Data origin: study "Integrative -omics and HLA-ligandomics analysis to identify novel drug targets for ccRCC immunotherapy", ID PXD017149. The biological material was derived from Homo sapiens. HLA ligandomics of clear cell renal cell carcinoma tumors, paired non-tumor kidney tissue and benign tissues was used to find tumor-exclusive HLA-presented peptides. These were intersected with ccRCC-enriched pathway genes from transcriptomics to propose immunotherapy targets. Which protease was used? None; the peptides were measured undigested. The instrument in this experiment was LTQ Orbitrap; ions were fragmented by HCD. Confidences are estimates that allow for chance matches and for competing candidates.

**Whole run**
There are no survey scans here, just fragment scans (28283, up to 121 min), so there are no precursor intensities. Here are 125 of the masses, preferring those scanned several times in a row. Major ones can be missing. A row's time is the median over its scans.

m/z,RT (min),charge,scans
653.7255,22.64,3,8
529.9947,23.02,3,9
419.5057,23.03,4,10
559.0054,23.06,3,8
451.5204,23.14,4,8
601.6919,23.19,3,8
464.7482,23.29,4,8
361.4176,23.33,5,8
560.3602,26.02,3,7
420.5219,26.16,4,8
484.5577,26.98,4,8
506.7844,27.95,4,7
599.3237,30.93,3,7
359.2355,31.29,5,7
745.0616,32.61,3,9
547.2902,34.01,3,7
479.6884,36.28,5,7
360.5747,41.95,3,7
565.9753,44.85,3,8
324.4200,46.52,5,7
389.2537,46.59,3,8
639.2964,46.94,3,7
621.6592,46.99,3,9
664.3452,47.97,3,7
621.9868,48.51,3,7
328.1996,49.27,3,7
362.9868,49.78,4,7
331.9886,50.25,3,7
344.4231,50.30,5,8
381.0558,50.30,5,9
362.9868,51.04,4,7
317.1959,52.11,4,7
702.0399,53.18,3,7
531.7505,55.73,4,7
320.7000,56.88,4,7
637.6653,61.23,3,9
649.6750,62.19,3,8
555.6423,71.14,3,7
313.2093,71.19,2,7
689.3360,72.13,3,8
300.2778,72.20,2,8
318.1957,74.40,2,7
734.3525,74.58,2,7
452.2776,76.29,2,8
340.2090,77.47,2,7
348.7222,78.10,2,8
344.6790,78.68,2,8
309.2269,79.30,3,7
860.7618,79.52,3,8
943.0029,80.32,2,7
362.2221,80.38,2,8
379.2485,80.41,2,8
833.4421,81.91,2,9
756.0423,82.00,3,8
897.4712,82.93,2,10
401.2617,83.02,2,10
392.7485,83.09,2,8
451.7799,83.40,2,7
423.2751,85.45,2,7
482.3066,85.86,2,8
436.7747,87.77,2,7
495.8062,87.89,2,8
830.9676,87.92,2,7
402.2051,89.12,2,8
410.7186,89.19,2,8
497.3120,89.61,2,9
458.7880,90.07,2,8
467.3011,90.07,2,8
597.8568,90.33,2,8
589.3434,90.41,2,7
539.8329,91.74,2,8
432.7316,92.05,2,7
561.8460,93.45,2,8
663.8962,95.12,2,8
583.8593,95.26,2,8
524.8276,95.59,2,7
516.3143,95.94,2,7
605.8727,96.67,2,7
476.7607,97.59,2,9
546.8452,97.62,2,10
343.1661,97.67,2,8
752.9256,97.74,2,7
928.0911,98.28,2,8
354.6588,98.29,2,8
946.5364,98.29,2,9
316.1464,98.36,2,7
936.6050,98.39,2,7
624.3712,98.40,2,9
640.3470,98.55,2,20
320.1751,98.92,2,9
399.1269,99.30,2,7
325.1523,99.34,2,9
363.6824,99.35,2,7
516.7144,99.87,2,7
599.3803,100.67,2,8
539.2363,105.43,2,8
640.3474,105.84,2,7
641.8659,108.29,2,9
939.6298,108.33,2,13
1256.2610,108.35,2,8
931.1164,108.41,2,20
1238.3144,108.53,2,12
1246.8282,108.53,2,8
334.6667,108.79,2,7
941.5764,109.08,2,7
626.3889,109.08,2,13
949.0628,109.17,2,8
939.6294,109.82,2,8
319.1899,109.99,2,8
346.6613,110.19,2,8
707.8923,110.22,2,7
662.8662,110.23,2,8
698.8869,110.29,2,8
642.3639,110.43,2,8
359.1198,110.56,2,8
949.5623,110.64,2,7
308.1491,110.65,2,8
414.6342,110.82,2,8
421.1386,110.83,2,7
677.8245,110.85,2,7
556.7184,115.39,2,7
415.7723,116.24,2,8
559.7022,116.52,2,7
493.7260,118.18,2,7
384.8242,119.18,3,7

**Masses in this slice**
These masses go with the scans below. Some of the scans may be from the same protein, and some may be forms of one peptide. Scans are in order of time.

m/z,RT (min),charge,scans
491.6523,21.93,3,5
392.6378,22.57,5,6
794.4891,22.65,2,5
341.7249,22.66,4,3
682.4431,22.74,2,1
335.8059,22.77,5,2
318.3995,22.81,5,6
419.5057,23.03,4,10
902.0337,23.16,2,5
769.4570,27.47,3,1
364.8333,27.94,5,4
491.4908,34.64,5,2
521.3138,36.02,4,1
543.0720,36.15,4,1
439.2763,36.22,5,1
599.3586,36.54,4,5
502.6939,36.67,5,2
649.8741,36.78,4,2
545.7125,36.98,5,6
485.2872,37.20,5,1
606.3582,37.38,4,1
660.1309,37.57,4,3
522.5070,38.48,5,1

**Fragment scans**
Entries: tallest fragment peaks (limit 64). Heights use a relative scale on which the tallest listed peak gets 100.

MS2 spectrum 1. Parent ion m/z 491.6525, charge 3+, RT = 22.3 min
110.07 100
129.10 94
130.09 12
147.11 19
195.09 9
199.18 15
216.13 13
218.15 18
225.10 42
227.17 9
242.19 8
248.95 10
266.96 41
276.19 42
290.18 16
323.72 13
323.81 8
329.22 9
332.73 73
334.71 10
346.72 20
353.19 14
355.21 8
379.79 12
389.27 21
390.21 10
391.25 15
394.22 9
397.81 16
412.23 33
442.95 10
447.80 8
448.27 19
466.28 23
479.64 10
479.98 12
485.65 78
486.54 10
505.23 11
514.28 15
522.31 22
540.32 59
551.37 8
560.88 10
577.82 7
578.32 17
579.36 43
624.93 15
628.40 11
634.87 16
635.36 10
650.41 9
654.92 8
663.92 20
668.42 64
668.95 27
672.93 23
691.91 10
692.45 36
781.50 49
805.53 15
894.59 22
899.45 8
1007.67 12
Ranking:
  HSKIIIIKKGHAK	99%
Protein: Insulin-like growth factor-binding protein 3 (IGFBP3, P17936)
Peaks accounted for: 110.07: Imm-H, 129.10: y1-H2O, 130.09: y1-NH3, 147.11: y1, 195.09: internal-GH, 199.18: internal-II-CO, 216.13: internal-SK, 218.15: y2, 225.10: b2, 227.17: internal-II, 242.19: internal-KI, 290.18: b5^2, 329.22: internal-SKI, 334.71: y6^2, 346.72: b6^2, 353.19: b3, 355.21: y3, 391.25: y7^2, 394.22: y4-H2O, 412.23: y4, 447.80: y8^2, 448.27: b4-H2O, 466.28: b4, 485.65: parent-H2O^3, 540.32: y5, 551.37: a5, 560.88: y10^2, 579.36: b5, 624.93: y11^2, 628.40: b11^2, 654.92: b12-H2O^2, 663.92: b12^2, 668.42: y6, 692.45: b6, 781.50: y7, 805.53: b7, 894.59: y8, 1007.67: y9

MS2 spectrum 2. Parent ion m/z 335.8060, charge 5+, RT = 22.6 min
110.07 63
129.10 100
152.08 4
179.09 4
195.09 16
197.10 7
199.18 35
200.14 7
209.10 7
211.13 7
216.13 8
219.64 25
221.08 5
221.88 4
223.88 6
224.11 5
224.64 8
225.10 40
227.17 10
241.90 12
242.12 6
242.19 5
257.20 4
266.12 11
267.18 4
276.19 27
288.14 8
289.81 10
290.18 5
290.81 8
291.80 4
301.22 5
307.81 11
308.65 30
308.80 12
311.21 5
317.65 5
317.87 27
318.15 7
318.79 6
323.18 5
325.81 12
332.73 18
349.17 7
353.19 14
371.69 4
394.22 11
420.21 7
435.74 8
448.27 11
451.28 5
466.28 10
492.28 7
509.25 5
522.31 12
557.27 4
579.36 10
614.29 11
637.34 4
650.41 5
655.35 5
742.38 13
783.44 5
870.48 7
Relative to scan 1, the neutral mass is about 202.06 Da heavier. Recurring here: scan 1's b2, b3, b4, b5 and b5^2. Shifted by that mass: scan 1's y1 to 349.17 (y3 here), y2 to 420.21 (y4 here), y3 to 557.27 (y5 here), y4 to 614.29 (y6 here), y5 to 742.38 (y7 here).
Ranking:
  HSKIIIIKKGHAKDS	99%
Protein: Insulin-like growth factor-binding protein 3 (IGFBP3, P17936)
Peaks accounted for: 110.07: Imm-H, 197.10: a2, 221.08: y2, 224.64: b4-H2O^2, 225.10: b2, 266.12: internal-GHA, 290.18: b5^2, 323.18: internal-KGH, 349.17: y3, 353.19: b3, 371.69: y7^2, 394.22: internal-KGHA, 420.21: y4, 435.74: y8^2, 448.27: b4-H2O, 451.28: internal-KKGH, 466.28: b4, 492.28: y9^2, 557.27: y5, 579.36: b5, 614.29: y6, 742.38: y7, 870.48: y8

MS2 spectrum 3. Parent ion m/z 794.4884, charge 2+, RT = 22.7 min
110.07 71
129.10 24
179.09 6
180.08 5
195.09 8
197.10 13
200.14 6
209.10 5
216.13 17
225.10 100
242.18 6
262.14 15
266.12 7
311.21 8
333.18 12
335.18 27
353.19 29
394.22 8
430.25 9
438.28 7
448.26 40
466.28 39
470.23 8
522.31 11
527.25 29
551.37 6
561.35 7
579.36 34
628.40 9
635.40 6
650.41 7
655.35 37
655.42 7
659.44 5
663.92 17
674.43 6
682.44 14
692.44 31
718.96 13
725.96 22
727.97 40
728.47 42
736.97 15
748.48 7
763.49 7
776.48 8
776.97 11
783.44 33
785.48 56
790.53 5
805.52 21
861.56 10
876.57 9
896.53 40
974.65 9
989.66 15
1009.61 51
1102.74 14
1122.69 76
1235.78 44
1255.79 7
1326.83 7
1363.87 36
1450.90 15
Against scan 2, the neutral mass is about 87.03 Da lighter. The peaks in common include scan 2's b2, b3, b4 and b5. Moved by the same mass: scan 2's y3 to 262.14 (y2 here), y4 to 333.18 (y3 here), y5 to 470.23 (y4 here), y6 to 527.25 (y5 here), y7 to 655.35 (y6 here).
Ranking:
  HSKIIIIKKGHAKD	99%
Protein: Insulin-like growth factor-binding protein 3 (IGFBP3, P17936)
Peaks accounted for: 110.07: Imm-H, 195.09: internal-GH, 197.10: a2, 200.14: internal-AK, 209.10: internal-HA, 216.13: internal-SK, 225.10: b2, 242.18: internal-KI, 262.14: y2, 266.12: internal-GHA, 333.18: y3, 335.18: b3-H2O, 353.19: b3, 394.22: internal-KGHA, 438.28: a4, 448.26: b4-H2O, 466.28: b4, 470.23: y4, 527.25: y5, 551.37: a5, 561.35: b5-H2O, 579.36: b5, 628.40: b11^2, 655.35: y6, 663.92: b12^2, 674.43: b6-H2O, 682.44: y12^2, 692.44: b6, 718.96: b13-H2O^2, 725.96: y13^2, 727.97: b13^2, 728.47: b13^2+i, 783.44: y7, 785.48: parent-H2O^2, 805.52: b7, 896.53: y8, 1009.61: y9, 1122.69: y10, 1235.78: y11, 1255.79: b11, 1326.83: b12, 1363.87: y12, 1450.90: y13

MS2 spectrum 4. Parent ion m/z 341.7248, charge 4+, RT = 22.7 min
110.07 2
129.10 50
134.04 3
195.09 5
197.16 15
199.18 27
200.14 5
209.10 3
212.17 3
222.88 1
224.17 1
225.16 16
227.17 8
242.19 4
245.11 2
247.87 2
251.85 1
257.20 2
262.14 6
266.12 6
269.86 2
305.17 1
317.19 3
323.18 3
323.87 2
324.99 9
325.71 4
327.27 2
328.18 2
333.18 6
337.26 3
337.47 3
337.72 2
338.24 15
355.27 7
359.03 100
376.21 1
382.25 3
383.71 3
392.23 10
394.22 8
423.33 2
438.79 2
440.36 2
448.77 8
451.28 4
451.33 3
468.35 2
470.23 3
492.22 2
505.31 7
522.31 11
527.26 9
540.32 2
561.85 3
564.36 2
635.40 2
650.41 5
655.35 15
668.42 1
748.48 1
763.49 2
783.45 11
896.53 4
Compared with scan 3, the neutral mass is about 224.09 Da lighter. Shared peaks include scan 3's y2, y3, y4, y5, y6, y7 and y8. Moved by the same mass: that scan's b4 to 242.19 (b2 here), b5 to 355.27 (b3 here), b6 to 468.35 (b4 here).
Ranking:
  KIIIIKKGHAKD	99%
Protein: Insulin-like growth factor-binding protein 3 (IGFBP3, P17936)
Peaks accounted for: 110.07: Imm-H, 134.04: y1, 224.17: b2-H2O, 225.16: b2-NH3, 242.19: b2, 245.11: y2-NH3, 262.14: y2, 266.12: internal-GHA, 323.18: internal-KGH, 327.27: a3, 328.18: y6^2, 333.18: y3, 337.26: b3-H2O, 337.47: parent-NH3^4, 337.72: parent-NH3^4+i, 338.24: b3-NH3, 355.27: b3, 383.71: y7-NH3^2, 392.23: y7^2, 394.22: internal-KGHA, 440.36: a4, 448.77: y8^2, 451.28: internal-KKGH, 451.33: b4-NH3, 468.35: b4, 470.23: y4, 505.31: y9^2, 527.26: y5, 561.85: y10^2, 655.35: y6, 783.45: y7, 896.53: y8

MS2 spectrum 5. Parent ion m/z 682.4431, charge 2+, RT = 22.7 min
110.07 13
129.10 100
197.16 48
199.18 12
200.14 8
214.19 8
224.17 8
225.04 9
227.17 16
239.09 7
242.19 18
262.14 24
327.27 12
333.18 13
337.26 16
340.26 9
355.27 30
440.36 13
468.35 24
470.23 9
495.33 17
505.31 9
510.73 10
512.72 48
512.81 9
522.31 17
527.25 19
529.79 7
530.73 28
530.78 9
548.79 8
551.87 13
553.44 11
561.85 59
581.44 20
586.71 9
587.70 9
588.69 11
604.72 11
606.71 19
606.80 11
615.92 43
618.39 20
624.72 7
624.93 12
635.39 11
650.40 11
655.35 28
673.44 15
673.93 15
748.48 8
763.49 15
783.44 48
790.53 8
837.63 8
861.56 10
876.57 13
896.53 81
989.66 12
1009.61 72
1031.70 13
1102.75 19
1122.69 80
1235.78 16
Same neutral mass as scan 4, in a different charge state and at about the same time. Shared peaks include that scan's y3, y4, y5, y6, y7, y8, y9^2 and y10^2.
Ranking:
  KIIIIKKGHAKD	99%
Protein: Insulin-like growth factor-binding protein 3 (IGFBP3, P17936)
Peaks accounted for: 110.07: Imm-H, 199.18: internal-II-CO, 200.14: internal-AK, 214.19: a2, 224.17: b2-H2O, 227.17: internal-II, 242.19: b2, 262.14: y2, 327.27: a3, 333.18: y3, 337.26: b3-H2O, 340.26: internal-III, 355.27: b3, 440.36: a4, 468.35: b4, 470.23: y4, 505.31: y9^2, 527.25: y5, 551.87: b10^2, 553.44: a5, 561.85: y10^2, 581.44: b5, 615.92: b11^2, 618.39: y11^2, 655.35: y6, 673.44: parent-H2O^2, 673.93: parent-H2O^2+i, 783.44: y7, 837.63: b7, 896.53: y8, 1009.61: y9, 1031.70: b9, 1102.75: b10, 1122.69: y10, 1235.78: y11

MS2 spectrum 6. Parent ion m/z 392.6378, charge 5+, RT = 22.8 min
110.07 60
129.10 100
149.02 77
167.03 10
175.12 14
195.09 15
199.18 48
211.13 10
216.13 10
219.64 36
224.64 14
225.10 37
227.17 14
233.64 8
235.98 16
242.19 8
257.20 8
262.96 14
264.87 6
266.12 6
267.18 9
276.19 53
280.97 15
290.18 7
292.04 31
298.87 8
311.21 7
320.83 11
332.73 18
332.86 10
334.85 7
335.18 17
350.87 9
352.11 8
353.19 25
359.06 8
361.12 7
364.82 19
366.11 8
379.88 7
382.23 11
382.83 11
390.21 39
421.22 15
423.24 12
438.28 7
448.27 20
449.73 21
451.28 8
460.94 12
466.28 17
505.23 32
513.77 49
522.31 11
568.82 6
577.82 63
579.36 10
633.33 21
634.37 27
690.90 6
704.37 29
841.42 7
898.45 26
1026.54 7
Relative to scan 2, this peptide measures about 284.16 Da heavier. Shared peaks include that scan's b2, b3, b4, b5 and b5^2. Moved by the same mass: that scan's y2 to 505.23 (y4 here), y3 to 633.33 (y5 here), y4 to 704.37 (y6 here), y5 to 841.42 (y7 here), y6 to 898.45 (y8 here).
Ranking:
  HSKIIIIKKGHAKDSQR	99%
Protein: Insulin-like growth factor-binding protein 3 (IGFBP3, P17936)
Peaks accounted for: 110.07: Imm-H, 175.12: y1, 195.09: internal-GH, 199.18: internal-II-CO, 216.13: internal-SK, 224.64: b4-H2O^2, 225.10: b2, 227.17: internal-II, 233.64: b4^2, 242.19: internal-KI, 257.20: internal-KK, 266.12: internal-GHA, 290.18: b5^2, 335.18: b3-H2O, 353.19: b3, 390.21: y3, 421.22: y7^2, 423.24: y11^3, 438.28: a4, 448.27: b4-H2O, 449.73: y8^2, 451.28: internal-KKGH, 460.94: y12^3, 466.28: b4, 505.23: y4, 513.77: y9^2, 568.82: y10-H2O^2, 577.82: y10^2, 579.36: b5, 633.33: y5, 634.37: y11^2, 690.90: y12^2, 704.37: y6, 841.42: y7, 898.45: y8, 1026.54: y9

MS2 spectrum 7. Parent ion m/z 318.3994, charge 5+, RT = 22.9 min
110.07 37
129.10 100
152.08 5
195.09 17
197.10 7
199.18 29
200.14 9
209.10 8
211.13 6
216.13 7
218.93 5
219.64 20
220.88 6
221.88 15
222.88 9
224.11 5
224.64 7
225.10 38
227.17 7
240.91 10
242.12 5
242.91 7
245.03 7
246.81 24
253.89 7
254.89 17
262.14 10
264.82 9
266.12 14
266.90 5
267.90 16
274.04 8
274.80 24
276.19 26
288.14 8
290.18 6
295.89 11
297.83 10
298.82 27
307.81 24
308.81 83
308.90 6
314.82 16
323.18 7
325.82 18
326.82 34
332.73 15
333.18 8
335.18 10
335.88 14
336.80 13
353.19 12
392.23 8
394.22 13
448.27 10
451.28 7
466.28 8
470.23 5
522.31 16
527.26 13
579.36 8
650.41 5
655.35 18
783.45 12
Same neutral mass as scan 3, at another charge and at about the same time. Recurring here: scan 3's b4, b5, y2, y3, y4, y5, y6 and y7.
Ranking:
  HSKIIIIKKGHAKD	99%
Protein: Insulin-like growth factor-binding protein 3 (IGFBP3, P17936)
Peaks accounted for: 110.07: Imm-H, 197.10: a2, 224.64: b4-H2O^2, 225.10: b2, 262.14: y2, 266.12: internal-GHA, 290.18: b5^2, 323.18: internal-KGH, 333.18: y3, 335.18: b3-H2O, 353.19: b3, 392.23: y7^2, 394.22: internal-KGHA, 448.27: b4-H2O, 451.28: internal-KKGH, 466.28: b4, 470.23: y4, 527.26: y5, 579.36: b5, 655.35: y6, 783.45: y7

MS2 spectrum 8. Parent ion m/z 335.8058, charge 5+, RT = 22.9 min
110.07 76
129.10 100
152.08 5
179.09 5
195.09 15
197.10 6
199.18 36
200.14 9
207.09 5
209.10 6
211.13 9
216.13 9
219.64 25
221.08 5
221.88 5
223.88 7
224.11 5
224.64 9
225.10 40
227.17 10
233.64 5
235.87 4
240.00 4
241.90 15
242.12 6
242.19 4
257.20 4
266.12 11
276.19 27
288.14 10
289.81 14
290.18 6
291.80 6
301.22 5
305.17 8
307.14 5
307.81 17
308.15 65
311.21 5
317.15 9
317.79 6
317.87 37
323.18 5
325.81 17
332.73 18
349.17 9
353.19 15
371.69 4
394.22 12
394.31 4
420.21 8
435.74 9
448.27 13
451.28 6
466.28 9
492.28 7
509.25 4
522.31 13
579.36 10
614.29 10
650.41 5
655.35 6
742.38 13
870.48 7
Same precursor as scan 2 and at about the same time. Shared peaks include that scan's y3, y4, y6, y7, y7^2, y8, y8^2 and y9^2.
Ranking:
  HSKIIIIKKGHAKDS	99%
Protein: Insulin-like growth factor-binding protein 3 (IGFBP3, P17936)
Peaks accounted for: 110.07: Imm-H, 197.10: a2, 207.09: b2-H2O, 221.08: y2, 224.64: b4-H2O^2, 225.10: b2, 233.64: b4^2, 266.12: internal-GHA, 290.18: b5^2, 323.18: internal-KGH, 349.17: y3, 353.19: b3, 371.69: y7^2, 394.22: internal-KGHA, 420.21: y4, 435.74: y8^2, 448.27: b4-H2O, 451.28: internal-KKGH, 466.28: b4, 492.28: y9^2, 579.36: b5, 614.29: y6, 742.38: y7, 870.48: y8

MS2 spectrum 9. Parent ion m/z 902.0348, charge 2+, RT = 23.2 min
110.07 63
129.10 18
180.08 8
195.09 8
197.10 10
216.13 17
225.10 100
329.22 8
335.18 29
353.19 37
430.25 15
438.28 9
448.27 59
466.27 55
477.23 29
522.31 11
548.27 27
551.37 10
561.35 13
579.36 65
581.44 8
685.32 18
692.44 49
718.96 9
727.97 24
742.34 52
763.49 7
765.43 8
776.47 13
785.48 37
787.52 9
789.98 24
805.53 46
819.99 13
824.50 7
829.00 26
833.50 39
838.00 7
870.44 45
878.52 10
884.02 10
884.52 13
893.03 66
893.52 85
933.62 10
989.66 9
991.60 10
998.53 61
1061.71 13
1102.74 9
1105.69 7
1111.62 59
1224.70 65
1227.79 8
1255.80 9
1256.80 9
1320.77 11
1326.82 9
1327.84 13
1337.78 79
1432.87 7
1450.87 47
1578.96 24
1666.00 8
Compared with scan 2, this peptide measures about 128.06 Da heavier. The peaks in common include that scan's b2, b3, b4 and b5. Shifted by that mass: scan 2's y3 to 477.23 (y4 here), y4 to 548.27 (y5 here), y5 to 685.32 (y6 here), y6 to 742.34 (y7 here), y7 to 870.44 (y8 here).
Ranking:
  HSKIIIIKKGHAKDSQ	99%
Protein: Insulin-like growth factor-binding protein 3 (IGFBP3, P17936)
Peaks accounted for: 110.07: Imm-H, 195.09: internal-GH, 197.10: a2, 216.13: internal-SK, 225.10: b2, 329.22: internal-SKI, 335.18: b3-H2O, 353.19: b3, 438.28: a4, 448.27: b4-H2O, 466.27: b4, 477.23: y4, 548.27: y5, 551.37: a5, 561.35: b5-H2O, 579.36: b5, 685.32: y6, 692.44: b6, 718.96: b13-H2O^2, 727.97: b13^2, 742.34: y7, 776.47: b14-H2O^2, 785.48: b14^2, 787.52: b7-H2O, 789.98: y14^2, 805.53: b7, 819.99: b15-H2O^2, 824.50: y15-H2O^2, 829.00: b15^2, 833.50: y15^2, 870.44: y8, 893.03: parent-H2O^2, 893.52: parent-NH3^2, 933.62: b8, 998.53: y9, 1061.71: b9, 1111.62: y10, 1224.70: y11, 1255.80: b11, 1256.80: b11+i, 1326.82: b12, 1337.78: y12, 1450.87: y13, 1578.96: y14, 1666.00: y15

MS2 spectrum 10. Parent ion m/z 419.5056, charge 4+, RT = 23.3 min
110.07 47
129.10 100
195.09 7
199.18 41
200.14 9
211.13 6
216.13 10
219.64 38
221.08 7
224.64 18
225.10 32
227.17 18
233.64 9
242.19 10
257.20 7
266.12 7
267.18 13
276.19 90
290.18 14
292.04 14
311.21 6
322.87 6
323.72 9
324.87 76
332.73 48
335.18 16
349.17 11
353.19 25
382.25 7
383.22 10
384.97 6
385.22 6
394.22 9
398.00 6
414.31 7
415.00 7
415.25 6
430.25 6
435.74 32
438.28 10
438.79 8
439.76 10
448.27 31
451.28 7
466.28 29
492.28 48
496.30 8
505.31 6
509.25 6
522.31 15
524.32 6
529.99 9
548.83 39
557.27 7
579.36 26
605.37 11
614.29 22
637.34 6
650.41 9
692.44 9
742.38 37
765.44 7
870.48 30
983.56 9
Same neutral mass as scan 2, at another charge. Recurring here: scan 2's y2, y3, y5, y6, y7, y8, y8^2 and y9^2.
Ranking:
  HSKIIIIKKGHAKDS	99%
Protein: Insulin-like growth factor-binding protein 3 (IGFBP3, P17936)
Peaks accounted for: 110.07: Imm-H, 195.09: internal-GH, 199.18: internal-II-CO, 200.14: internal-AK, 216.13: internal-SK, 221.08: y2, 224.64: b4-H2O^2, 225.10: b2, 227.17: internal-II, 233.64: b4^2, 242.19: internal-KI, 257.20: internal-KK, 266.12: internal-GHA, 290.18: b5^2, 335.18: b3-H2O, 349.17: y3, 353.19: b3, 394.22: internal-KGHA, 415.00: parent-H2O^4, 415.25: parent-NH3^4, 435.74: y8^2, 438.28: a4, 448.27: b4-H2O, 451.28: internal-KKGH, 466.28: b4, 492.28: y9^2, 548.83: y10^2, 557.27: y5, 579.36: b5, 605.37: y11^2, 614.29: y6, 692.44: b6, 742.38: y7, 870.48: y8, 983.56: y9

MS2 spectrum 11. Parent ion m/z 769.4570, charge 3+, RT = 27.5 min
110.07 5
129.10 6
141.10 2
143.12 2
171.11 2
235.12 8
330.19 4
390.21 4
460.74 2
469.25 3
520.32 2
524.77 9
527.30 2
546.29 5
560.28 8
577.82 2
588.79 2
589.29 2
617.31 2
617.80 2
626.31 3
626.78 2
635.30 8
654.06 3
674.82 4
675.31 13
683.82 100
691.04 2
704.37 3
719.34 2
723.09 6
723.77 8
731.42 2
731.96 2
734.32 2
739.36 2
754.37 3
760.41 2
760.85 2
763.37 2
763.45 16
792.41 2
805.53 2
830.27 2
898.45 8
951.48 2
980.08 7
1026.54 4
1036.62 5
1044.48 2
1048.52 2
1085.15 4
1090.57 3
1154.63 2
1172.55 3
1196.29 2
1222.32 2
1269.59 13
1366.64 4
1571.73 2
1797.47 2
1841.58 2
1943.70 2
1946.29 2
Compared with scan 6, this peptide measures about 347.20 Da heavier. The peaks in common include that scan's y3, y6, y8, y9 and y10^2.
Ranking:
  HPLHSKIIIIKKGHAKDSQR	90%
Protein: Insulin-like growth factor-binding protein 3 (IGFBP3, P17936)
Peaks accounted for: 110.07: Imm-H, 235.12: b2, 330.19: b3-H2O, 390.21: y3, 520.32: b9^2, 577.82: y10^2, 704.37: y6, 723.77: y19^3, 763.45: parent-H2O^3, 898.45: y8, 980.08: y17^2, 1026.54: y9, 1036.62: y18^2, 1085.15: y19^2, 1154.63: y10

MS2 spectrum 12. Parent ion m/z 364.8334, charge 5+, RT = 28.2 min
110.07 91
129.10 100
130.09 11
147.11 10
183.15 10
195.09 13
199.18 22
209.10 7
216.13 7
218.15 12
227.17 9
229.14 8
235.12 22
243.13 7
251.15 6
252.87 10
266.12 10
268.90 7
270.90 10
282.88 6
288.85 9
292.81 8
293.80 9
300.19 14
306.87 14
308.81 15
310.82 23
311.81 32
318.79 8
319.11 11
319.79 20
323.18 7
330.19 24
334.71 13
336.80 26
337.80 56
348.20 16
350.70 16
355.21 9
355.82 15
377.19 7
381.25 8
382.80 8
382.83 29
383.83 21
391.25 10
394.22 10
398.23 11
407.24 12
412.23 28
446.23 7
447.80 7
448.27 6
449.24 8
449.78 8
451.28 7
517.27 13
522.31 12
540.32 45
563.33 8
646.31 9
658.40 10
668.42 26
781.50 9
Compared with scan 1, the neutral mass is about 347.19 Da heavier. Recurring here: that scan's y3, y4, y5, y6, y6^2, y7, y7^2 and y8^2.
Ranking:
  HPLHSKIIIIKKGHAK	99%
Protein: Insulin-like growth factor-binding protein 3 (IGFBP3, P17936)
Peaks accounted for: 110.07: Imm-H, 129.10: y1-H2O, 130.09: y1-NH3, 147.11: y1, 218.15: y2, 235.12: b2, 243.13: b4^2, 266.12: internal-GHA, 323.18: internal-KGH, 330.19: b3-H2O, 334.71: y6^2, 348.20: b3, 350.70: b6^2, 355.21: y3, 391.25: y7^2, 394.22: y4-H2O, 398.23: b7-H2O^2, 407.24: b7^2, 412.23: y4, 447.80: y8^2, 451.28: internal-KKGH, 540.32: y5, 563.33: internal-PLHSK, 668.42: y6, 781.50: y7

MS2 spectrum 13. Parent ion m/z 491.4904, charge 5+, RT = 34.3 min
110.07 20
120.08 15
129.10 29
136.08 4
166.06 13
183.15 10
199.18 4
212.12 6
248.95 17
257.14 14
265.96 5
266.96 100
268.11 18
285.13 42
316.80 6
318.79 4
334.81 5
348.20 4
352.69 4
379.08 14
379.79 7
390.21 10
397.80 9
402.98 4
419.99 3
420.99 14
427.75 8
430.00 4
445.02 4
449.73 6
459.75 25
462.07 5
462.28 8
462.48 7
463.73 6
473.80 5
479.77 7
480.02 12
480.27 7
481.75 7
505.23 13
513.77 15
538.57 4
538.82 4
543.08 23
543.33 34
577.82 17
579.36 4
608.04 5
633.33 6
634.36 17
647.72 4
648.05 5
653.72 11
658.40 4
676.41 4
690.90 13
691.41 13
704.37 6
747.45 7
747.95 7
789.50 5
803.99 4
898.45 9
Against scan 11, this peptide measures about 147.07 Da heavier. Shared peaks include scan 11's y3, y6, y8 and y10^2.
Ranking:
  FHPLHSKIIIIKKGHAKDSQR	99%
Protein: Insulin-like growth factor-binding protein 3 (IGFBP3, P17936)
Peaks accounted for: 110.07: Imm-H, 120.08: Imm-F, 257.14: a2, 285.13: b2, 348.20: internal-HPL, 352.69: y6^2, 390.21: y3, 449.73: y8^2, 462.07: y20^5, 462.28: y20^5+i, 462.48: y20^5+2i, 505.23: y4, 513.77: y9^2, 577.82: y10^2, 608.04: y16^3, 633.33: y5, 634.36: y11^2, 653.72: y17^3, 676.41: internal-PLHSKI, 690.90: y12^2, 691.41: y12^2+i, 704.37: y6, 747.45: y13^2, 747.95: y13^2+i, 803.99: y14^2, 898.45: y8

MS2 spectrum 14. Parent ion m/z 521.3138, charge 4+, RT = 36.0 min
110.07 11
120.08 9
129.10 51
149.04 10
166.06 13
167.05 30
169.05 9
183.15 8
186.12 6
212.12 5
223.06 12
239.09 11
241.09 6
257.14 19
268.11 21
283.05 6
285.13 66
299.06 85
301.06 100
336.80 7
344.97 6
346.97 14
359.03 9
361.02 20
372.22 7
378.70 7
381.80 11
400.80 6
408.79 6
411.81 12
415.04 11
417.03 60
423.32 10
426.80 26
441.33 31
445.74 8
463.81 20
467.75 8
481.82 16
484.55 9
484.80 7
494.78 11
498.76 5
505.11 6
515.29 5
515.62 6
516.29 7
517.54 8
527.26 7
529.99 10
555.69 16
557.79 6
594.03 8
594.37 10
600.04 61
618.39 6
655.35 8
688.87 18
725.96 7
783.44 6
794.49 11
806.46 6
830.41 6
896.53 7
Relative to scan 13, this peptide measures about 371.19 Da lighter. The peaks in common include that scan's b2. Shifted by that mass, divided by the ion's charge: scan 13's y8 to 527.26 (y5 here), y14^2 to 618.39 (y11^2 here), y17^3 to 529.99 (y14^3 here).
Ranking:
  FHPLHSKIIIIKKGHAKD	90%
Protein: Insulin-like growth factor-binding protein 3 (IGFBP3, P17936)
Peaks accounted for: 110.07: Imm-H, 120.08: Imm-F, 257.14: a2, 285.13: b2, 484.55: y17^4, 484.80: y17^4+i, 527.26: y5, 529.99: y14^3, 600.04: y16^3, 618.39: y11^2, 655.35: y6, 725.96: y13^2, 783.44: y7, 794.49: y14^2, 896.53: y8

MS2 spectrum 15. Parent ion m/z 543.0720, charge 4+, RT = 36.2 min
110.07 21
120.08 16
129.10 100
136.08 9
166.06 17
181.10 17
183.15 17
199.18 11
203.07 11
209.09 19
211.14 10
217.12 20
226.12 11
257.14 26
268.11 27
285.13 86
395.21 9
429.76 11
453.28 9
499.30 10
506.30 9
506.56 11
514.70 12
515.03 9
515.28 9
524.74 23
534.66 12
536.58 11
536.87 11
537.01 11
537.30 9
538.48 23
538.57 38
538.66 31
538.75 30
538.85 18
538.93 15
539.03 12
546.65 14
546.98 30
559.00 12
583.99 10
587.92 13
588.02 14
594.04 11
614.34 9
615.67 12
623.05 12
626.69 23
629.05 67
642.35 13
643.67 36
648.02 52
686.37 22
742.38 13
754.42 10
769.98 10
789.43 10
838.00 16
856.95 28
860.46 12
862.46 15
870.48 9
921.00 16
Compared with scan 14, this peptide measures about 87.03 Da heavier. Shared peaks include that scan's b2. Moved by the same mass, divided by the ion's charge: scan 14's y6 to 742.38 (y7 here), y7 to 870.48 (y8 here), y14^2 to 838.00 (y15^2 here), y14^3 to 559.00 (y15^3 here), y16^3 to 629.05 (y17^3 here).
Ranking:
  FHPLHSKIIIIKKGHAKDS	60%
Protein: Insulin-like growth factor-binding protein 3 (IGFBP3, P17936), if the peptide is right
Peaks accounted for: 110.07: Imm-H, 120.08: Imm-F, 203.07: y2-H2O, 257.14: a2, 285.13: b2, 506.30: y18^4, 506.56: y18^4+i, 538.57: parent-H2O^4, 559.00: y15^3, 629.05: y17^3, 742.38: y7, 769.98: b13-NH3^2, 838.00: y15^2, 870.48: y8

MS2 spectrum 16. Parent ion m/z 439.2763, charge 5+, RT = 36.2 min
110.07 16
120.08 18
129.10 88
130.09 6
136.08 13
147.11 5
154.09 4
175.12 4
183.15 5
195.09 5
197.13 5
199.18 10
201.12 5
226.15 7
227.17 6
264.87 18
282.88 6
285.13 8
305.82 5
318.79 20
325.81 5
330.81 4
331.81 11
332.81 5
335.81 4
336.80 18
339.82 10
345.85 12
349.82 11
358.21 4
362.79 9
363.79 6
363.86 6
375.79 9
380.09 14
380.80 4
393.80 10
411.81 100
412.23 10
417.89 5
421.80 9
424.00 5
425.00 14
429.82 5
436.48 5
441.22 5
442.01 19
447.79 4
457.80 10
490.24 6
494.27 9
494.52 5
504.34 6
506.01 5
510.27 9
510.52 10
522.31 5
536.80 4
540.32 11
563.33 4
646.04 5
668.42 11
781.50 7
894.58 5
Against scan 12, the neutral mass is about 372.21 Da heavier. The peaks in common include scan 12's y1, y4, y5, y6, y7 and y8^2. Shifted by that mass, divided by the ion's charge: that scan's b6^2 to 536.80 (b9^2 here).
Ranking:
  PKFHPLHSKIIIIKKGHAK	99%
Protein: Insulin-like growth factor-binding protein 3 (IGFBP3, P17936)
Peaks accounted for: 110.07: Imm-H, 120.08: Imm-F, 129.10: y1-H2O, 130.09: y1-NH3, 147.11: y1, 201.12: y2-NH3, 226.15: b2, 358.21: b9^3, 412.23: y4, 447.79: y8^2, 504.34: y9^2, 536.80: b9^2, 540.32: y5, 668.42: y6, 781.50: y7, 894.58: y8

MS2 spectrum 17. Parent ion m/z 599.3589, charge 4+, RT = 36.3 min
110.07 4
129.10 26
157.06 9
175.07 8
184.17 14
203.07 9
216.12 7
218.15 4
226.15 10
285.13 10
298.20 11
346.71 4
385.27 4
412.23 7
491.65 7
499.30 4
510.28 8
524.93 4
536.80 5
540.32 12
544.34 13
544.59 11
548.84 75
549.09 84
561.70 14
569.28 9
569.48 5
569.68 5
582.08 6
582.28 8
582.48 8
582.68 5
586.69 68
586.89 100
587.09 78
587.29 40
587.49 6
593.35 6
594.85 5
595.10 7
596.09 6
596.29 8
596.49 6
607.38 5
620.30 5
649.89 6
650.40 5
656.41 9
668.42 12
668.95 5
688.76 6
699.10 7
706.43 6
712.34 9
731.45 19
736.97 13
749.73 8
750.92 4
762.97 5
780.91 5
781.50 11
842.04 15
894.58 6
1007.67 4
Against scan 16, this peptide measures about 202.06 Da heavier. Recurring here: that scan's y4, y5, y6, y7 and y8.
Ranking:
  SDPKFHPLHSKIIIIKKGHAK	99%
Protein: Insulin-like growth factor-binding protein 3 (IGFBP3, P17936)
Peaks accounted for: 110.07: Imm-H, 129.10: y1-H2O, 175.07: a2, 203.07: b2, 218.15: y2, 412.23: y4, 491.65: y13^3, 510.28: internal-PKFH, 540.32: y5, 548.84: y19^4, 549.09: y19^4+i, 561.70: y15^3, 594.85: parent-H2O^4, 595.10: parent-NH3^4, 607.38: y16^3, 656.41: y17^3, 668.42: y6, 699.10: y18^3, 712.34: b6, 731.45: y19^3, 736.97: y13^2, 750.92: b13^2, 781.50: y7, 842.04: y15^2, 894.58: y8, 1007.67: y9

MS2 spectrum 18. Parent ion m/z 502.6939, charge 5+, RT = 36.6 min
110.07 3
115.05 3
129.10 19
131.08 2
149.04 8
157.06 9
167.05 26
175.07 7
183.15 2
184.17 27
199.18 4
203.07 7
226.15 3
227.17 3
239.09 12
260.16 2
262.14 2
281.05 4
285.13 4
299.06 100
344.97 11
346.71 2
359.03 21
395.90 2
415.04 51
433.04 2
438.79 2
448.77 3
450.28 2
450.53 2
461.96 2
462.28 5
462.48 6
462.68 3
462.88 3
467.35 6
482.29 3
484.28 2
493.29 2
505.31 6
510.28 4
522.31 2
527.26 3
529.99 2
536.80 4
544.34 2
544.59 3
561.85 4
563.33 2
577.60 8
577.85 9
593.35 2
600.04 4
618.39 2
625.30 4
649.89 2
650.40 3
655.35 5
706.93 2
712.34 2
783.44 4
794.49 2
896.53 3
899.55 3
Against scan 17, the neutral mass is about 115.03 Da heavier. Recurring here: that scan's b2 and b6. Shifted by that mass, divided by the ion's charge: that scan's y4 to 527.26 (y5 here), y5 to 655.35 (y6 here), y6 to 783.44 (y7 here), y7 to 896.53 (y8 here), y13^2 to 794.49 (y14^2 here).
Ranking:
  SDPKFHPLHSKIIIIKKGHAKD	90%
Protein: Insulin-like growth factor-binding protein 3 (IGFBP3, P17936)
Peaks accounted for: 110.07: Imm-H, 175.07: a2, 203.07: b2, 262.14: y2, 448.77: y8^2, 462.28: y20^5, 462.48: y20^5+i, 462.68: y20^5+2i, 462.88: y20^5+3i, 505.31: y9^2, 527.26: y5, 529.99: y14^3, 561.85: y10^2, 600.04: y16^3, 618.39: y11^2, 655.35: y6, 712.34: b6, 783.44: y7, 794.49: y14^2, 896.53: y8, 899.55: y16^2

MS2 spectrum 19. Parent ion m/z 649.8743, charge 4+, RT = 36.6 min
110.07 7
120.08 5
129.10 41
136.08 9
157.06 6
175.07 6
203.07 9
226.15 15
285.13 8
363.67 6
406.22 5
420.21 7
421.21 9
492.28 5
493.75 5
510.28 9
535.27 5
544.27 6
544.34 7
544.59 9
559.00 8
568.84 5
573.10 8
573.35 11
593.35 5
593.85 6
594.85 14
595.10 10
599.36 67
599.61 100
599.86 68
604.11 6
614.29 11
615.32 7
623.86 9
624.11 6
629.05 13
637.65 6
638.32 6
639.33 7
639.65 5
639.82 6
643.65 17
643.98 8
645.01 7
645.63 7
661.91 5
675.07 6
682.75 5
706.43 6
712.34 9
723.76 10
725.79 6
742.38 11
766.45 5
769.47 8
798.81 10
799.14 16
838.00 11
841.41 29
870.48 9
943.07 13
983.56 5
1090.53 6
Against scan 18, the neutral mass is about 87.03 Da heavier. The peaks in common include that scan's b2 and b6. Moved by the same mass, divided by the ion's charge: scan 18's y5 to 614.29 (y6 here), y6 to 742.38 (y7 here), y7 to 870.48 (y8 here), y8 to 983.56 (y9 here), y8^2 to 492.28 (y9^2 here).
Ranking:
  SDPKFHPLHSKIIIIKKGHAKDS	99%
Protein: Insulin-like growth factor-binding protein 3 (IGFBP3, P17936)
Peaks accounted for: 110.07: Imm-H, 120.08: Imm-F, 175.07: a2, 203.07: b2, 492.28: y9^2, 510.28: internal-PKFH, 559.00: y15^3, 599.36: y21^4, 599.61: y21^4+i, 599.86: y21^4+2i, 614.29: y6, 629.05: y17^3, 661.91: y12^2, 712.34: b6, 723.76: y19^3, 742.38: y7, 766.45: y20^3, 769.47: y14^2, 798.81: y21^3, 799.14: y21^3+i, 838.00: y15^2, 870.48: y8, 943.07: y17^2, 983.56: y9

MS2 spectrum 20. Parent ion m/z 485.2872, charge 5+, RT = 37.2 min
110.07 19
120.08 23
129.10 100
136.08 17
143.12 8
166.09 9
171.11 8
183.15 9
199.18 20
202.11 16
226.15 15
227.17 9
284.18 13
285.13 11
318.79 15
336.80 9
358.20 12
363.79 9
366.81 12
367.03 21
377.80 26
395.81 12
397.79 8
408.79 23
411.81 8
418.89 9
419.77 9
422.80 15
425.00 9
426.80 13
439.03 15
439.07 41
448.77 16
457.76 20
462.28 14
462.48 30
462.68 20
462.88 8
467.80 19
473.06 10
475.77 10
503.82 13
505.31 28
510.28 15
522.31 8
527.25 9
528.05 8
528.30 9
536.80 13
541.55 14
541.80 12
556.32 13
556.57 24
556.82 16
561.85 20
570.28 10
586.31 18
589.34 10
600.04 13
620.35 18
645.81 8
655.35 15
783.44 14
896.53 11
Relative to scan 18, the neutral mass is about 87.03 Da lighter. Shared peaks include scan 18's y6, y7, y8, y8^2, y9^2, y10^2, y16^3 and y20^5.
Ranking:
  DPKFHPLHSKIIIIKKGHAKD	90%
Protein: Insulin-like growth factor-binding protein 3 (IGFBP3, P17936)
Peaks accounted for: 110.07: Imm-H, 120.08: Imm-F, 448.77: y8^2, 462.28: y20^5, 462.48: y20^5+i, 462.68: y20^5+2i, 462.88: y20^5+3i, 505.31: y9^2, 527.25: y5, 561.85: y10^2, 600.04: y16^3, 655.35: y6, 783.44: y7, 896.53: y8

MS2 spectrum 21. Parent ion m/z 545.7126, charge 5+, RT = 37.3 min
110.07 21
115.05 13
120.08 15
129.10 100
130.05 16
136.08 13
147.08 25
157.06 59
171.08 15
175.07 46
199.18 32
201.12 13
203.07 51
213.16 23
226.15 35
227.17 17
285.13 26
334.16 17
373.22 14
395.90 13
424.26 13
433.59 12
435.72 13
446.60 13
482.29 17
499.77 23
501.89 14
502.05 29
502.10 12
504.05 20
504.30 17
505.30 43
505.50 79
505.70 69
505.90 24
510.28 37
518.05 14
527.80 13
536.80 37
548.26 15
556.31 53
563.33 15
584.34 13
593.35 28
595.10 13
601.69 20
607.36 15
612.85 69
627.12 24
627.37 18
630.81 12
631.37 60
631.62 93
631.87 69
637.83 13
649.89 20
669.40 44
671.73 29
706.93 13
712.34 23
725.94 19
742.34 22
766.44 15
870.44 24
Relative to scan 19, this peptide measures about 128.06 Da heavier. Shared peaks include that scan's b2 and b6. Shifted by that mass, divided by the ion's charge: that scan's y6 to 742.34 (y7 here), y7 to 870.44 (y8 here), y9^2 to 556.31 (y10^2 here), y12^2 to 725.94 (y13^2 here), y15^3 to 601.69 (y16^3 here).
Ranking:
  SDPKFHPLHSKIIIIKKGHAKDSQ	99%
Protein: Insulin-like growth factor-binding protein 3 (IGFBP3, P17936)
Peaks accounted for: 110.07: Imm-H, 120.08: Imm-F, 130.05: y1-NH3, 147.08: y1, 175.07: a2, 203.07: b2, 334.16: y6-H2O^2, 373.22: internal-PKF, 435.72: y8^2, 446.60: y12^3, 499.77: y9^2, 505.30: y22^5, 505.50: y22^5+i, 505.70: y22^5+2i, 505.90: y22^5+3i, 510.28: internal-PKFH, 548.26: y5, 556.31: y10^2, 563.33: internal-PLHSK, 601.69: y16^3, 612.85: y11^2, 637.83: b11^2, 669.40: y12^2, 671.73: y18^3, 712.34: b6, 725.94: y13^2, 742.34: y7, 766.44: y20^3, 870.44: y8

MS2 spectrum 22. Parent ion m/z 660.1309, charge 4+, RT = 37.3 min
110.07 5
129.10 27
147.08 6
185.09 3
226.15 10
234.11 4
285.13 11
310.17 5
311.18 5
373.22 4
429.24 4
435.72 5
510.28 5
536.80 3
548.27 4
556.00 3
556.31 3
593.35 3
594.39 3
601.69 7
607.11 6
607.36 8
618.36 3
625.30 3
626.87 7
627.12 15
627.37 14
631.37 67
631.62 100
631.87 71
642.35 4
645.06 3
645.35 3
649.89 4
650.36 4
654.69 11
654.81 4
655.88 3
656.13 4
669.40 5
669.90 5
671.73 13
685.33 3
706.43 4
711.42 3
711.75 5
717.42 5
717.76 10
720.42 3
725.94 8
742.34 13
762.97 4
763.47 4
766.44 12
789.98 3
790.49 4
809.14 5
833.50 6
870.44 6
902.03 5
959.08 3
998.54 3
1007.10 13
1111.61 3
Compared with scan 21, this peptide measures about 87.03 Da lighter. Recurring here: that scan's y8, y8^2, y10^2, y12^2, y13^2, y16^3, y18^3 and y20^3. Moved by the same mass: that scan's b6 to 625.30 (b5 here).
Ranking:
  DPKFHPLHSKIIIIKKGHAKDSQ	99%
Protein: Insulin-like growth factor-binding protein 3 (IGFBP3, P17936)
Peaks accounted for: 110.07: Imm-H, 147.08: y1, 185.09: a2, 234.11: y2, 373.22: internal-PKF, 435.72: y8^2, 510.28: internal-PKFH, 548.27: y5, 556.00: y15^3, 556.31: y10^2, 601.69: y16^3, 607.11: y21^4, 607.36: y21^4+i, 625.30: b5, 631.37: y22^4, 631.62: y22^4+i, 631.87: y22^4+2i, 642.35: b11-NH3^2, 655.88: parent-NH3^4, 656.13: parent-NH3^4+i, 669.40: y12^2, 669.90: y12^2+i, 671.73: y18^3, 685.33: y6, 717.42: y19^3, 717.76: y19^3+i, 720.42: internal-PKFHPL, 725.94: y13^2, 742.34: y7, 766.44: y20^3, 789.98: y14^2, 790.49: y14^2+i, 809.14: y21^3, 833.50: y15^2, 870.44: y8, 902.03: y16^2, 998.54: y9, 1007.10: y18^2, 1111.61: y10

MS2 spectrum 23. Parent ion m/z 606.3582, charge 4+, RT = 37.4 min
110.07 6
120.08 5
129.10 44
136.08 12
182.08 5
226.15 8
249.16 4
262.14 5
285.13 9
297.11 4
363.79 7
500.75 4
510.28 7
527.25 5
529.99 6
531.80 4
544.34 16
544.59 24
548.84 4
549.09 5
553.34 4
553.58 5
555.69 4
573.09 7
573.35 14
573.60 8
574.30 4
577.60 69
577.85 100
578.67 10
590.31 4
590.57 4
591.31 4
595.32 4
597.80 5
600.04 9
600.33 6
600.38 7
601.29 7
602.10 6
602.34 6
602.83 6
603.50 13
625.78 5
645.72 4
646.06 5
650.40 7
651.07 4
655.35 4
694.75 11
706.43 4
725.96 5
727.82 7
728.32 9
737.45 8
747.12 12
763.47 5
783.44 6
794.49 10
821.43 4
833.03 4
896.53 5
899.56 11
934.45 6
The same neutral mass as scan 20, at another charge and at about the same time. Shared peaks include scan 20's y5, y6, y7, y8 and y16^3.
Ranking:
  DPKFHPLHSKIIIIKKGHAKD	99%
Protein: Insulin-like growth factor-binding protein 3 (IGFBP3, P17936)
Peaks accounted for: 110.07: Imm-H, 120.08: Imm-F, 262.14: y2, 527.25: y5, 529.99: y14^3, 553.34: y10-NH3^2, 577.60: y20^4, 577.85: y20^4+i, 600.04: y16^3, 602.10: parent-NH3^4, 645.72: y17^3, 646.06: y17^3+i, 655.35: y6, 694.75: y18^3, 725.96: y13^2, 737.45: y19^3, 783.44: y7, 794.49: y14^2, 896.53: y8, 899.56: y16^2

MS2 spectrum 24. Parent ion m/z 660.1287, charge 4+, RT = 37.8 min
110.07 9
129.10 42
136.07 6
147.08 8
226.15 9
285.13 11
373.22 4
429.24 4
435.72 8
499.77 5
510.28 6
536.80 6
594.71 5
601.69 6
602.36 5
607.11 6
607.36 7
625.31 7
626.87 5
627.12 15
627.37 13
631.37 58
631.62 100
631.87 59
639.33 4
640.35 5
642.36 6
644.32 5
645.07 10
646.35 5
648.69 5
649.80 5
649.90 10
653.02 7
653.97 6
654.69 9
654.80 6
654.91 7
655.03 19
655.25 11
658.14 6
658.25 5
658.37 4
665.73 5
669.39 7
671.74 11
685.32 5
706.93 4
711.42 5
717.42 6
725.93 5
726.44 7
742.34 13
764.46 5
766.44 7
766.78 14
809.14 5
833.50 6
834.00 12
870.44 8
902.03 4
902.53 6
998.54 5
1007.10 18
Same precursor as scan 22 and at about the same time. The peaks in common include that scan's y16^3, y18^2, y18^3, y19^3, y20^3, y21^3, y21^4 and y22^4.
Ranking:
  DPKFHPLHSKIIIIKKGHAKDSQ	99%
Protein: Insulin-like growth factor-binding protein 3 (IGFBP3, P17936)
Peaks accounted for: 110.07: Imm-H, 147.08: y1, 373.22: internal-PKF, 435.72: y8^2, 499.77: y9^2, 510.28: internal-PKFH, 601.69: y16^3, 607.11: y21^4, 607.36: y21^4+i, 625.31: b5, 631.37: y22^4, 631.62: y22^4+i, 631.87: y22^4+2i, 669.39: y12^2, 671.74: y18^3, 685.32: y6, 717.42: y19^3, 725.93: y13^2, 726.44: y13^2+i, 742.34: y7, 766.44: y20^3, 766.78: y20^3+i, 809.14: y21^3, 833.50: y15^2, 870.44: y8, 902.03: y16^2, 902.53: y16^2+i, 998.54: y9, 1007.10: y18^2

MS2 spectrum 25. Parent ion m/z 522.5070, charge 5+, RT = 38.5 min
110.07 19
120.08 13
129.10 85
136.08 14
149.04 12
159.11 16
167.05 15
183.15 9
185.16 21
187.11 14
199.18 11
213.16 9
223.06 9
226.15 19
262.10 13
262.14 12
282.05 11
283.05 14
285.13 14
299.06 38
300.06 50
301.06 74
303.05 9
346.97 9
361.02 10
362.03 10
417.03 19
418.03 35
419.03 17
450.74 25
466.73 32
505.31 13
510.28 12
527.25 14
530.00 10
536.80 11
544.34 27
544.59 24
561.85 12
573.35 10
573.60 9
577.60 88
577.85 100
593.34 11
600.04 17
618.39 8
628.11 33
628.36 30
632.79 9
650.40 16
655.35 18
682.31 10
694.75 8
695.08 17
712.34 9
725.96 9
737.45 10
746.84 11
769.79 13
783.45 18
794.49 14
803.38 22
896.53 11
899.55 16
Against scan 18, the neutral mass is about 99.07 Da heavier. Recurring here: that scan's y8, y9^2, y10^2, y11^2, y14^2, y14^3, y16^2 and y16^3.
Ranking:
  VSDPKFHPLHSKIIIIKKGHAKD	99%
Protein: Insulin-like growth factor-binding protein 3 (IGFBP3, P17936)
Peaks accounted for: 110.07: Imm-H, 120.08: Imm-F, 159.11: a2, 187.11: b2, 262.14: y2, 505.31: y9^2, 510.28: internal-PKFH, 527.25: y5, 530.00: y14^3, 561.85: y10^2, 600.04: y16^3, 618.39: y11^2, 655.35: y6, 694.75: b18^3, 695.08: b18^3+i, 725.96: y13^2, 737.45: y19^3, 769.79: y20^3, 783.45: y7, 794.49: y14^2, 896.53: y8, 899.55: y16^2

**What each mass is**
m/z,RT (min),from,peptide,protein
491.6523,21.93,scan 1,HSKIIIIKKGHAK,IGFBP3
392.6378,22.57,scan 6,HSKIIIIKKGHAKDSQR,IGFBP3
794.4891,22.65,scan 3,HSKIIIIKKGHAKD,IGFBP3
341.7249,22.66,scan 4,KIIIIKKGHAKD,IGFBP3
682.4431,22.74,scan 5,KIIIIKKGHAKD,IGFBP3
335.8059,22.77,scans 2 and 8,HSKIIIIKKGHAKDS,IGFBP3
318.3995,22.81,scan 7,HSKIIIIKKGHAKD,IGFBP3
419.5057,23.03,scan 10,HSKIIIIKKGHAKDS,IGFBP3
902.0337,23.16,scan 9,HSKIIIIKKGHAKDSQ,IGFBP3
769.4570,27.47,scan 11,HPLHSKIIIIKKGHAKDSQR,IGFBP3
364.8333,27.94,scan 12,HPLHSKIIIIKKGHAK,IGFBP3
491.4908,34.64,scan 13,FHPLHSKIIIIKKGHAKDSQR,IGFBP3
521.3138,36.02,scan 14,FHPLHSKIIIIKKGHAKD,IGFBP3
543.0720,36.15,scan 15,FHPLHSKIIIIKKGHAKDS (uncertain),"IGFBP3, if the peptide is right"
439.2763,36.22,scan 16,PKFHPLHSKIIIIKKGHAK,IGFBP3
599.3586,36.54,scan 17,SDPKFHPLHSKIIIIKKGHAK,IGFBP3
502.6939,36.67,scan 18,SDPKFHPLHSKIIIIKKGHAKD,IGFBP3
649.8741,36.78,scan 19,SDPKFHPLHSKIIIIKKGHAKDS,IGFBP3
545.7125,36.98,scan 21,SDPKFHPLHSKIIIIKKGHAKDSQ,IGFBP3
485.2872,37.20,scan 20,DPKFHPLHSKIIIIKKGHAKD,IGFBP3
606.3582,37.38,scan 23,DPKFHPLHSKIIIIKKGHAKD,IGFBP3
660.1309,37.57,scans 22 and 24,DPKFHPLHSKIIIIKKGHAKDSQ,IGFBP3
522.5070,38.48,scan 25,VSDPKFHPLHSKIIIIKKGHAKD,IGFBP3

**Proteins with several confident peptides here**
- Scans 1, 2, 3, 4, 5, 6, 7, 8, 9, 10, 11, 12, 13, 14, 16, 17, 18, 19, 20, 21, 22, 23, 24 and 25: 18 peptides of Insulin-like growth factor-binding protein 3 (IGFBP3, P17936). These scans cover residues 160-185 of its 291 residues. Scan 15 may belong here too.